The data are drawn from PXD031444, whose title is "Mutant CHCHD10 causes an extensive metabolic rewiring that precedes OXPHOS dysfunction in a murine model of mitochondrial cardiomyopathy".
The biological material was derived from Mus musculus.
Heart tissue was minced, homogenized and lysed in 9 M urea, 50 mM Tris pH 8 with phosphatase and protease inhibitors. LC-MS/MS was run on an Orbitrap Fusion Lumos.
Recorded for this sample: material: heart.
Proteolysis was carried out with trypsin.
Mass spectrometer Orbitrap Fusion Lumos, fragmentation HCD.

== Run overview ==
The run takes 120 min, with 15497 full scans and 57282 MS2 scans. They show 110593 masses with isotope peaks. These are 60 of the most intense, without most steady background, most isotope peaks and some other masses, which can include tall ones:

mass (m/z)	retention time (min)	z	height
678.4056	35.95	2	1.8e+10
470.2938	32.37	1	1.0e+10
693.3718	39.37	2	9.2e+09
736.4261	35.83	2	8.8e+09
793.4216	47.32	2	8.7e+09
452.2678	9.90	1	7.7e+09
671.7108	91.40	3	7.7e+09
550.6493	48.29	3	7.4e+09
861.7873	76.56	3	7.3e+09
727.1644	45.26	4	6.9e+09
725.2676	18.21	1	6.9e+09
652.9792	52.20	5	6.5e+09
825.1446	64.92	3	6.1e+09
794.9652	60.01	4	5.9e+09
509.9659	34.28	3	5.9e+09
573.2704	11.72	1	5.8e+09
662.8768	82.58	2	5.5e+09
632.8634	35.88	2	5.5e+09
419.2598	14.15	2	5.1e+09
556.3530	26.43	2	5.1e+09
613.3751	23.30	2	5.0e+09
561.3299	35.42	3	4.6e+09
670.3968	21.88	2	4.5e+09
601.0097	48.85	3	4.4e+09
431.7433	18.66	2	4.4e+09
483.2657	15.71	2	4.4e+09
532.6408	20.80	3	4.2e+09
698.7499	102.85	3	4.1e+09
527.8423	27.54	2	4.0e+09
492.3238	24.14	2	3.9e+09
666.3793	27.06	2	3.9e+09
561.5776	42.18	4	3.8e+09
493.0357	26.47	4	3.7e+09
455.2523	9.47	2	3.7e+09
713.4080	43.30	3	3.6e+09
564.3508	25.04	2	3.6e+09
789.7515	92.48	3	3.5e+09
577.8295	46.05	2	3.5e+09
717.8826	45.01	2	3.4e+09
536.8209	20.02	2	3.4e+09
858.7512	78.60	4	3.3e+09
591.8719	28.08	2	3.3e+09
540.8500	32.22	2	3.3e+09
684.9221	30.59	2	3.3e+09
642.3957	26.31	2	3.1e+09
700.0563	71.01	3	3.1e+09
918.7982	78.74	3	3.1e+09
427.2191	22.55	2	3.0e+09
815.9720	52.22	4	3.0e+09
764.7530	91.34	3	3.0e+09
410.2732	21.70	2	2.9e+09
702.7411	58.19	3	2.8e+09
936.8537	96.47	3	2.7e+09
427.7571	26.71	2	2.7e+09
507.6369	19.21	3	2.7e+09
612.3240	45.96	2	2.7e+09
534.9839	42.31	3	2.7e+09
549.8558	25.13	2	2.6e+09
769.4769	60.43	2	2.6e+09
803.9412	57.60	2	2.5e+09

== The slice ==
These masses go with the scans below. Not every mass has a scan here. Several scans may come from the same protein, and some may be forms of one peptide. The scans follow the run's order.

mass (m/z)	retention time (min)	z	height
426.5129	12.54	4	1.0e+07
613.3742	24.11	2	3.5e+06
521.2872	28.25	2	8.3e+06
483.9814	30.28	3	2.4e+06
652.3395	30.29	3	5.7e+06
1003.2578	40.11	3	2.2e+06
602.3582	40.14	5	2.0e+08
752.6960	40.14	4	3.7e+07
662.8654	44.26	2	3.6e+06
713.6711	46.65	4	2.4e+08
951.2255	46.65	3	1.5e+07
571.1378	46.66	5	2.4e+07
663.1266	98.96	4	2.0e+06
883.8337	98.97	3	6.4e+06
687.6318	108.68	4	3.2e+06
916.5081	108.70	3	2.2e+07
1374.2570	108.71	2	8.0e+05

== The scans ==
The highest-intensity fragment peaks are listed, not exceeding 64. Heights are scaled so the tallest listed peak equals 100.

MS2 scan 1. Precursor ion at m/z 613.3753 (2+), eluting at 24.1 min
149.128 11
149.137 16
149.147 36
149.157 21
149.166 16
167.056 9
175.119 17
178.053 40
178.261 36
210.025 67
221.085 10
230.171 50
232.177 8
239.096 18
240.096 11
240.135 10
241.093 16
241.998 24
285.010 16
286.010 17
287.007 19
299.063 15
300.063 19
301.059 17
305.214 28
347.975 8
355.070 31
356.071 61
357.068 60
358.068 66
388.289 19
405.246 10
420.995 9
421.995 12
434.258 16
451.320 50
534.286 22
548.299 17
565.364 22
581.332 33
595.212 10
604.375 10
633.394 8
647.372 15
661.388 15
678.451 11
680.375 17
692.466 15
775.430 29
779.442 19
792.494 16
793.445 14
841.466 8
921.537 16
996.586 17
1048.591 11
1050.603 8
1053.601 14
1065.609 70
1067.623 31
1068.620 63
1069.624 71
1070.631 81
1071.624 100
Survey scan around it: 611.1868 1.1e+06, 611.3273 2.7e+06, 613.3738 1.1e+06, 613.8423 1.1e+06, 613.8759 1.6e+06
Peak identities: no assignments
Candidates: no reliable match

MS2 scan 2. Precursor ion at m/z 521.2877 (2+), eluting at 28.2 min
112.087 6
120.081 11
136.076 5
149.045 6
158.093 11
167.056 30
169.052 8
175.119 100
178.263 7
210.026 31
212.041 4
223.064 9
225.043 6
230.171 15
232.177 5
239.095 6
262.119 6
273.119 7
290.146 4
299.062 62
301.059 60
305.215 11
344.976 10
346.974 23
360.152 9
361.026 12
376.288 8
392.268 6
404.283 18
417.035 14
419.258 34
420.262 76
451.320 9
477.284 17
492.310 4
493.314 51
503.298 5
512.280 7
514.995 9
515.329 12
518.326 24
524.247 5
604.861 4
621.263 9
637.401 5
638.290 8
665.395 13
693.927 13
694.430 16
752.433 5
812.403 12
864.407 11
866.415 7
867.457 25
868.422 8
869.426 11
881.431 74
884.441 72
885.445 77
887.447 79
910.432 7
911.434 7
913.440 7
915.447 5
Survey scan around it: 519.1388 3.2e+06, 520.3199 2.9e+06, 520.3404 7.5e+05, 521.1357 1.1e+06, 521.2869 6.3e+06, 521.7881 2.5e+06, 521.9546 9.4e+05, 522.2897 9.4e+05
Peak identities:
175.119 y1+
290.146 y2+
524.247 y4+
638.290 y6+
404.283 b1+
518.326 b3+
752.433 b5+
867.457 b6+
158.093 y1-NH3+
273.119 y2-NH3+
621.263 y6-NH3+
376.288 a1+
512.280 precursor-H2O++
112.087 immonium R-NH3
136.076 immonium Y
305.215 cleaved tag
Candidates:
#1 [+304.2071]-VGGYADR [0.85]

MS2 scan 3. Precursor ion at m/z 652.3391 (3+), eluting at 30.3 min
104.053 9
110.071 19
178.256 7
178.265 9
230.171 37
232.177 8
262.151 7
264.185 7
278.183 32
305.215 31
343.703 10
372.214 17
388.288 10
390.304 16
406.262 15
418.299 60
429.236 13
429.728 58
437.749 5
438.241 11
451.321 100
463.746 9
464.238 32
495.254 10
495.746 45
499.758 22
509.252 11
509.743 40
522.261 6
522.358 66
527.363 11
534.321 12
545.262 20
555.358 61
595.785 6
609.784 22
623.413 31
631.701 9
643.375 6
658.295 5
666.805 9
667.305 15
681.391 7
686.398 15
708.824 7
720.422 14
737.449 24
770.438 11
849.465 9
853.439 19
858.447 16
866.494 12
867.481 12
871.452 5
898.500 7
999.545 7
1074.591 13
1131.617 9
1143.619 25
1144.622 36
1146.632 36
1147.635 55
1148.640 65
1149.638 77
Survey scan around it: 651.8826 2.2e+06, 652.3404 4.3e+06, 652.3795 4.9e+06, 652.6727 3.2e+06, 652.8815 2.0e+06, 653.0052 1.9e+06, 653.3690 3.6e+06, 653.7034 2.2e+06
Peak identities:
451.321 y1+
522.358 y2+
737.449 y4+
866.494 y5+
418.299 b1+
555.358 b2+
278.183 b2++
686.398 b3+
343.703 b3++
372.214 b4++
858.447 b5+
429.728 b5++
509.743 b6++
545.262 b7++
609.784 b8++
666.805 b9++
720.422 y4-NH3+
849.465 y5-NH3+
658.295 b9-NH3++
390.304 a1+
527.363 a2+
104.053 immonium M
110.071 immonium H
305.215 cleaved tag
Candidates:
#1 [+304.2071]-IHMGN[+0.9840]C[+57.0215]AENTAK[+304.2071] [0.99]

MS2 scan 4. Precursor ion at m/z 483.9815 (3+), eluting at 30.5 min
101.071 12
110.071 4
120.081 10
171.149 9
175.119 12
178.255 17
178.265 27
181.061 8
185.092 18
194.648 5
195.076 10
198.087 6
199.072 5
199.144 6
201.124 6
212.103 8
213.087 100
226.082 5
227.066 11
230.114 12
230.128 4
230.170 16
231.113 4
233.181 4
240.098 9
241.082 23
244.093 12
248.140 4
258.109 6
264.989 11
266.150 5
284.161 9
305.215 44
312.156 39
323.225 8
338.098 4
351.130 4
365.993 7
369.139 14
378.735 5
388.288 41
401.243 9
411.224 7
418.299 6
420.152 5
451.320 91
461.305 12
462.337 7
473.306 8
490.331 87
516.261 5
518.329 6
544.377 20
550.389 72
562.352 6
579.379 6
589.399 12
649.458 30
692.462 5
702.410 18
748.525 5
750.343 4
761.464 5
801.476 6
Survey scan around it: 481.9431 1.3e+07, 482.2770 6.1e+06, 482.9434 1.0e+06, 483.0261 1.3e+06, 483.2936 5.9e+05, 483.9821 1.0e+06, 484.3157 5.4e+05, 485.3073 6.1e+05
Peak identities:
451.320 y1+
550.389 y2+
649.458 y3+
748.525 y4+
490.331 b2+
702.410 b4+
801.476 b5+
401.243 b5++
473.306 b2-NH3+
462.337 a2+
312.156 internal PDV
411.224 internal PDVV
305.215 cleaved tag
Candidates:
#1 GK[+304.2071]PDVVVK[+304.2071] [0.98]

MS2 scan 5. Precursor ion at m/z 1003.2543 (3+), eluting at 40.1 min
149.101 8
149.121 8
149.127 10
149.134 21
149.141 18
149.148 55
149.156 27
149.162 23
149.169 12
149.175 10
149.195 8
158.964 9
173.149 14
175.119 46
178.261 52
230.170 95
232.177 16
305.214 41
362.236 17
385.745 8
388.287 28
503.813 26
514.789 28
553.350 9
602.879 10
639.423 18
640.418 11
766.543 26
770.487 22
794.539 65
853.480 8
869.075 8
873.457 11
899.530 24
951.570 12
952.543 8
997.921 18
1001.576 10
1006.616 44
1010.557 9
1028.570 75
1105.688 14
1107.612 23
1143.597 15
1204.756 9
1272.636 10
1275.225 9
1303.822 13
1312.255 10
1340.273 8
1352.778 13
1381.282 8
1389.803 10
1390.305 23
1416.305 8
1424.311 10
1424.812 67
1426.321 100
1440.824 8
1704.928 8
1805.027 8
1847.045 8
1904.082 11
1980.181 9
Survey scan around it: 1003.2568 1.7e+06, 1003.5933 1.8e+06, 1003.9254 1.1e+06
Peak identities:
175.119 y1+
770.487 y3+
385.745 y3++
899.530 y4+
1028.570 y5+
514.789 y5++
1143.597 y6+
1272.636 y7+
1704.928 y8+
1001.576 y11++
1107.612 y13++
362.236 b1+
794.539 b2+
1006.616 b4+
503.813 b4++
1105.688 b5+
553.350 b5++
1204.756 b6+
602.879 b6++
1303.822 b7+
1980.181 b10+
1010.557 y5-H2O+
766.543 a2+
305.214 cleaved tag
Candidates:
#1 [+304.2071]-GK[+304.2071]PDVVVK[+304.2071]EDEEYK[+304.2071]R [0.90]

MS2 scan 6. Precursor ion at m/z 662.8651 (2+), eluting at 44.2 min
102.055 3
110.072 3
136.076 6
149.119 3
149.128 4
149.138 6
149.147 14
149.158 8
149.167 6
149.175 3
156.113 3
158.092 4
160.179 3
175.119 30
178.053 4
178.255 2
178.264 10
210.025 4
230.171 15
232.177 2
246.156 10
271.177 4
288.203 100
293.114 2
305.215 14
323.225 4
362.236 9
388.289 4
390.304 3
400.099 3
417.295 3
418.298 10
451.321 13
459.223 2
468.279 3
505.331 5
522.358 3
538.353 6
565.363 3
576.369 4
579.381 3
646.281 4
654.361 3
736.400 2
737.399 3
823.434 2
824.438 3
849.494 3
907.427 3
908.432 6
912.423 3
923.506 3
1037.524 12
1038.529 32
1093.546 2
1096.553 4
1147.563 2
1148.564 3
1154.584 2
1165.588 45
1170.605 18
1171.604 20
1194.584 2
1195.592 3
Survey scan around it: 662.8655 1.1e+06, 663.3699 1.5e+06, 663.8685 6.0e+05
Peak identities:
175.119 y1+
288.203 y2+
907.427 y8+
418.298 b1+
505.331 b2+
576.369 b3+
736.400 b4+
823.434 b5+
1037.524 b7+
158.092 y1-NH3+
271.177 y2-NH3+
390.304 a1+
305.215 cleaved tag
Candidates:
#1 [+304.2071]-LSAC[+57.0215]SVDIR [0.99]

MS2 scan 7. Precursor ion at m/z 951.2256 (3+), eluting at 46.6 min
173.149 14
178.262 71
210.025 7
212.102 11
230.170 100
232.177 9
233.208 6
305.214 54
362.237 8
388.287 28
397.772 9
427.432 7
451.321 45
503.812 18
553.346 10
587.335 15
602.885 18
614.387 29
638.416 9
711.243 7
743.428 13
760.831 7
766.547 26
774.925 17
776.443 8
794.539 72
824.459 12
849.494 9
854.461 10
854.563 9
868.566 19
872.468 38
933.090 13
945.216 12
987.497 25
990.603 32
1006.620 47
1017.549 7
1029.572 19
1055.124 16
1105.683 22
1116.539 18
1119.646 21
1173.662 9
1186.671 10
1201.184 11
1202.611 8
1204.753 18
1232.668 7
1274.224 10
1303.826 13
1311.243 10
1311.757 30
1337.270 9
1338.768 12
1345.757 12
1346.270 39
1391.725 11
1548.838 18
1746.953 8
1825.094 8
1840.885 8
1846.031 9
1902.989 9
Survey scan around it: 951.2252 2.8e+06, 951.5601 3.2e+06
Against scan 5, the neutral mass is about 156.09 Da lighter. Recurring here: scan 5's b2+, b4+, b4++, b5+, b5++, b6+, b6++ and b7+. Shifted by that mass: that scan's y3+ to 614.387 (y2+ here), y4+ to 743.428 (y3+ here), y5+ to 872.468 (y4+ here), y6+ to 987.497 (y5+ here), y7+ to 1116.539 (y6+ here).
Peak identities:
451.321 y1+
614.387 y2+
743.428 y3+
872.468 y4+
987.497 y5+
1116.539 y6+
1548.838 y7+
774.925 y7++
824.459 y8++
1846.031 y10+
1029.572 y12++
362.237 b1+
794.539 b2+
397.772 b2++
1006.620 b4+
503.812 b4++
1105.683 b5+
553.346 b5++
1204.753 b6+
602.885 b6++
1303.826 b7+
868.566 b8++
933.090 b9++
990.603 b10++
1055.124 b11++
1119.646 b12++
1201.184 b13++
854.461 y4-H2O+
766.547 a2+
945.216 precursor-H2O+++
305.214 cleaved tag
Candidates:
#1 [+304.2071]-GK[+304.2071]PDVVVK[+304.2071]EDEEYK[+304.2071] [0.99]

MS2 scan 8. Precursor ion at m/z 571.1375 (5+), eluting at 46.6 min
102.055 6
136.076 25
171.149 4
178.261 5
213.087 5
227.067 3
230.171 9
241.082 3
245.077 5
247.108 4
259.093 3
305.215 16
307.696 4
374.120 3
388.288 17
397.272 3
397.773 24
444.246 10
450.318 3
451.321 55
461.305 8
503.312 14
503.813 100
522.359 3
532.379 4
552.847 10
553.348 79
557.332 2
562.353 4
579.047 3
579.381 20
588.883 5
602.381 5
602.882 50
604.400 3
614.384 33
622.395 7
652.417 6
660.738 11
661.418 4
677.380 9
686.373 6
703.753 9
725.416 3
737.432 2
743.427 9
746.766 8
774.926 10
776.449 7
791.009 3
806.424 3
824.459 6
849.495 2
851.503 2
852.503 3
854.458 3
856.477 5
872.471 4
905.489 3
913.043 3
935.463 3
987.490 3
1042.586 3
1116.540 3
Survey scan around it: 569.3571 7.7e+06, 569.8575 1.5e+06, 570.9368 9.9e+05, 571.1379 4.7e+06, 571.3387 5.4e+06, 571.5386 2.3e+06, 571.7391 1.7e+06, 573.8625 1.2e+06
The same neutral mass as scan 7, at another charge and at about the same time. Shared peaks include that scan's y1+, y2+, y3+, y4+, y5+, y6+, y7++ and y8++.
Peak identities:
451.321 y1+
614.384 y2+
307.696 y2++
743.427 y3+
872.471 y4+
987.490 y5+
1116.540 y6+
774.926 y7++
824.459 y8++
397.773 b2++
503.813 b4++
553.348 b5++
602.882 b6++
652.417 b7++
579.381 b8+++
622.395 b9+++
660.738 b10+++
703.753 b11+++
746.766 b12+++
725.416 y3-H2O+
854.458 y4-H2O+
213.087 internal PD
227.067 internal ED-H2O
241.082 internal EE-H2O
245.077 internal ED
259.093 internal EE
374.120 internal EDE
532.379 internal VK[+304.2071]
562.353 internal K[+304.2071]E
661.418 internal VK[+304.2071]E
677.380 internal K[+304.2071]ED
776.449 internal VK[+304.2071]ED
806.424 internal K[+304.2071]EDE
102.055 immonium E
136.076 immonium Y
305.215 cleaved tag
Candidates:
#1 [+304.2071]-GK[+304.2071]PDVVVK[+304.2071]EDEEYK[+304.2071] [0.99]

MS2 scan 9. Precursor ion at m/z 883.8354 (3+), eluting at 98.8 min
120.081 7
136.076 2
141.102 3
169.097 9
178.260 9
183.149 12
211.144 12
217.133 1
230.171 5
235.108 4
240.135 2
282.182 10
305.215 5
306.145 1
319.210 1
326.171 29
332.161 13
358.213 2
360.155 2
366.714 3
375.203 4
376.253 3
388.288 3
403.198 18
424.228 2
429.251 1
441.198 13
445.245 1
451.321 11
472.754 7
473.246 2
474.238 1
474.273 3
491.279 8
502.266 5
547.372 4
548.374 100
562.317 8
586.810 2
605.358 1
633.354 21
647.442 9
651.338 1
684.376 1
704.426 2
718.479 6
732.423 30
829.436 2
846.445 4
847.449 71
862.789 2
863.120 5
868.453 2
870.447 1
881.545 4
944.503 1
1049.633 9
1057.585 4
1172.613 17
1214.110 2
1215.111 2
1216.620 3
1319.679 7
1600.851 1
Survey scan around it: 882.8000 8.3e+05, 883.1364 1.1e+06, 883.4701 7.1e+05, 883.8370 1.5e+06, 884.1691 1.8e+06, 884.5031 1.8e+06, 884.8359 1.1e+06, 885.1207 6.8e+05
Peak identities:
451.321 y1+
548.374 y2+
647.442 y3+
718.479 y4+
881.545 y5+
1049.633 y7+
376.253 b1+
491.279 b2+
562.317 b3+
633.354 b4+
732.423 b5+
847.449 b6+
944.503 b7+
1057.585 b8+
1172.613 b9+
1319.679 b10+
1600.851 b13+
829.436 b6-H2O+
605.358 a4+
704.426 a5+
141.102 internal AP-CO
169.097 internal AP
183.149 internal PI-CO
211.144 internal PI
235.108 internal AY
240.135 internal APA
282.182 internal PLA
306.145 internal AYA
326.171 internal DPI
332.161 internal PAY
358.213 internal FPL
360.155 internal DFP
403.198 internal APAY
429.251 internal FPLA
441.198 internal DPID
502.266 internal PAYAV
120.081 immonium F
136.076 immonium Y
305.215 cleaved tag
Candidates:
#1 [+304.2071]-ADAAVDPIDFPLAPAYAVPK[+304.2071] [0.99]

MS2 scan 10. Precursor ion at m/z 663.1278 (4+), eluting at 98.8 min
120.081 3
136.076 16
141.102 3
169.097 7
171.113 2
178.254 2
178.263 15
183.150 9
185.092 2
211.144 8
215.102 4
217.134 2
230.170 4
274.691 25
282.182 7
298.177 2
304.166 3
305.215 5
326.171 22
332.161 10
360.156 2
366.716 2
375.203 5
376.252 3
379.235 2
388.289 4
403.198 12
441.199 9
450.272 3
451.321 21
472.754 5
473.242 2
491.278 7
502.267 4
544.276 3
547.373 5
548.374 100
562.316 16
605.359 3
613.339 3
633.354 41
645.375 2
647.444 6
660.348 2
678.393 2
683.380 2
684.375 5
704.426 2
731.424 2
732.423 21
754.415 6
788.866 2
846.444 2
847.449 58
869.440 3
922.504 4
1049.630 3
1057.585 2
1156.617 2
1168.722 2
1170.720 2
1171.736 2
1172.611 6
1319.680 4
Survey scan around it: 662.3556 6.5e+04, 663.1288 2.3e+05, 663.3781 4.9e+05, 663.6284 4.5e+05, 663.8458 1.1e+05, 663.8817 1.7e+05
Same neutral mass as scan 9, at another charge and at about the same time. Shared peaks include that scan's b6+, b8+, b9+, b10+, y1+, y2+, y3+ and y7+.
Peak identities:
451.321 y1+
548.374 y2+
274.691 y2++
647.444 y3+
1049.630 y7+
376.252 b1+
491.278 b2+
562.316 b3+
633.354 b4+
732.423 b5+
847.449 b6+
1057.585 b8+
1172.611 b9+
1319.680 b10+
605.359 a4+
704.426 a5+
141.102 internal AP-CO
169.097 internal AP
171.113 internal AV
183.150 internal PI-CO
211.144 internal PI
215.102 internal VD
282.182 internal PLA
326.171 internal DPI
332.161 internal PAY
360.156 internal DFP
379.235 internal PLAP
403.198 internal APAY
441.199 internal DPID
450.272 internal PLAPA
473.242 internal PIDF
502.267 internal PAYAV
613.339 internal PLAPAY
683.380 internal PIDFPL
120.081 immonium F
136.076 immonium Y
305.215 cleaved tag
Candidates:
#1 [+304.2071]-ADAAVDPIDFPLAPAYAVPK[+304.2071] [0.99]

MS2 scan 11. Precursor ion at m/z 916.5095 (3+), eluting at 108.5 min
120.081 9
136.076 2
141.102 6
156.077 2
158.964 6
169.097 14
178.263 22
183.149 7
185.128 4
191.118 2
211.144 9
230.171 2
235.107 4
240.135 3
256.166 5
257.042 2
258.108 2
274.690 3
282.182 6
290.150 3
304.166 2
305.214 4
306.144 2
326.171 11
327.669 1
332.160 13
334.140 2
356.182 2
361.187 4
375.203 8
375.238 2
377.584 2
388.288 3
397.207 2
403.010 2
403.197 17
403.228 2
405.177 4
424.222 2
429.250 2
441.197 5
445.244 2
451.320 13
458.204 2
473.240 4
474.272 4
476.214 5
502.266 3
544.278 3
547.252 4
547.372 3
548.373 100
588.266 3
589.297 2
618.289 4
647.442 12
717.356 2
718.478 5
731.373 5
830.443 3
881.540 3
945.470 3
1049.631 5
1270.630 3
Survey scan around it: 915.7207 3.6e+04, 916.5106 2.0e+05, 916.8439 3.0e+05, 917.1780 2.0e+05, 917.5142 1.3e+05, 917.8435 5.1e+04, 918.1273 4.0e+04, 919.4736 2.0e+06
Compared with scan 9, this peptide measures about 98.02 Da heavier. Shared peaks include scan 9's y1+, y2+, y3+, y4+, y5+ and y7+. Moved by the same mass: scan 9's b1+ to 474.272 (b5+ here), b2+ to 589.297 (b6+ here), b4+ to 731.373 (b8+ here), b5+ to 830.443 (b9+ here), b6+ to 945.470 (b10+ here).
Peak identities:
451.320 y1+
548.373 y2+
274.690 y2++
647.442 y3+
718.478 y4+
881.540 y5+
1049.631 y7+
185.128 b2+
256.166 b3+
474.272 b5+
589.297 b6+
731.373 b8+
830.443 b9+
945.470 b10+
1270.630 b13+
141.102 internal AP-CO
169.097 internal AP
183.149 internal PI-CO
211.144 internal PI
235.107 internal AY
240.135 internal APA
258.108 internal ADA
282.182 internal PLA
290.150 internal AAF
306.144 internal AYA
326.171 internal DPI
332.160 internal PAY
334.140 internal FAD
361.187 internal AAFA
403.197 internal APAY
405.177 internal AFAD
429.250 internal FPLA
441.197 internal DPID
473.240 internal PIDF
502.266 internal PAYAV
120.081 immonium F
136.076 immonium Y
305.214 cleaved tag
Candidates:
#1 IAAFADAAVDPIDFPLAPAYAVPK[+304.2071] [0.99]

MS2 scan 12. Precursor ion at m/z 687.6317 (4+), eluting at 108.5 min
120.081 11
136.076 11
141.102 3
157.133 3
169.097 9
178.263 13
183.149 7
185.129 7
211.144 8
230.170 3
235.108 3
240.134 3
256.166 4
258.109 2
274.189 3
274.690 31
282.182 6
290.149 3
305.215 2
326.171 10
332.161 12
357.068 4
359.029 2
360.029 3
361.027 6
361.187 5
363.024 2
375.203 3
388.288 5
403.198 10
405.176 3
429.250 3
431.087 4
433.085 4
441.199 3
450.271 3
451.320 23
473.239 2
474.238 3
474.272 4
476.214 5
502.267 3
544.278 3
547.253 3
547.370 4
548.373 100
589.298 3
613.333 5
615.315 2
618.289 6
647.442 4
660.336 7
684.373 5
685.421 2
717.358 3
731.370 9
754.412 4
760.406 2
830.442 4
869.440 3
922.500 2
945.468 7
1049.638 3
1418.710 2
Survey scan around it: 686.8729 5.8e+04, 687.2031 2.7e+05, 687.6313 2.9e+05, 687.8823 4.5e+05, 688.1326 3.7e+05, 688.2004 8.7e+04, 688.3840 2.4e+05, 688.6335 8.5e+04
The same neutral mass as scan 11, in a different charge state and at about the same time. The peaks in common include that scan's b8+, b9+, b10+, y1+, y2+, y2++, y3+ and y7+.
Peak identities:
451.320 y1+
548.373 y2+
274.690 y2++
647.442 y3+
1049.638 y7+
185.129 b2+
256.166 b3+
474.272 b5+
589.298 b6+
660.336 b7+
731.370 b8+
830.442 b9+
945.468 b10+
157.133 a2+
141.102 internal AP-CO
169.097 internal AP
183.149 internal PI-CO
211.144 internal PI
235.108 internal AY
240.134 internal APA
258.109 internal ADA
282.182 internal PLA
290.149 internal AAF
326.171 internal DPI
332.161 internal PAY
361.187 internal AAFA
403.198 internal APAY
405.176 internal AFAD
429.250 internal FPLA
441.199 internal DPID
450.271 internal PLAPA
473.239 internal PIDF
502.267 internal PAYAV
613.333 internal PLAPAY
120.081 immonium F
136.076 immonium Y
305.215 cleaved tag
Candidates:
#1 IAAFADAAVDPIDFPLAPAYAVPK[+304.2071] [0.99]

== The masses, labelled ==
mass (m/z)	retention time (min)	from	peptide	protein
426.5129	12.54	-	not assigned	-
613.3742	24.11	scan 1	not assigned	-
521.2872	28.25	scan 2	[+304.2071]-VGGYADR	Uncharacterized protein (Q8CC48)
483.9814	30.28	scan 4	GK[+304.2071]PDVVVK[+304.2071]	Acat1
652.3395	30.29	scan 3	[+304.2071]-IHMGN[+0.9840]C[+57.0215]AENTAK[+304.2071]	Acat1
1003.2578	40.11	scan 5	[+304.2071]-GK[+304.2071]PDVVVK[+304.2071]EDEEYK[+304.2071]R	Acat1
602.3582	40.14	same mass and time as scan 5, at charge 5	[+304.2071]-GK[+304.2071]PDVVVK[+304.2071]EDEEYK[+304.2071]R	Acat1
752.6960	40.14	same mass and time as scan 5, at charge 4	[+304.2071]-GK[+304.2071]PDVVVK[+304.2071]EDEEYK[+304.2071]R	Acat1
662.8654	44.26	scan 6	[+304.2071]-LSAC[+57.0215]SVDIR	Mterf2
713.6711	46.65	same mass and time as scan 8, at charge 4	[+304.2071]-GK[+304.2071]PDVVVK[+304.2071]EDEEYK[+304.2071]	Acat1
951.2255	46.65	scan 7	[+304.2071]-GK[+304.2071]PDVVVK[+304.2071]EDEEYK[+304.2071]	Acat1
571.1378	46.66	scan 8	[+304.2071]-GK[+304.2071]PDVVVK[+304.2071]EDEEYK[+304.2071]	Acat1
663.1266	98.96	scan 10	[+304.2071]-ADAAVDPIDFPLAPAYAVPK[+304.2071]	Acat1
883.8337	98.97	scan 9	[+304.2071]-ADAAVDPIDFPLAPAYAVPK[+304.2071]	Acat1
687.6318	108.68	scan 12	IAAFADAAVDPIDFPLAPAYAVPK[+304.2071]	Acat1
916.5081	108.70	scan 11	IAAFADAAVDPIDFPLAPAYAVPK[+304.2071]	Acat1
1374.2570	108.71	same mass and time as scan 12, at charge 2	IAAFADAAVDPIDFPLAPAYAVPK[+304.2071]	Acat1

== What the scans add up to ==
- Scans 3, 4, 5, 7, 8, 9, 10, 11 and 12: 6 peptides of Acetyl-CoA acetyltransferase, mitochondrial (Acat1, Q8QZT1). These scans cover residues 188-199, 241-255 and 309-332 of its 424 residues.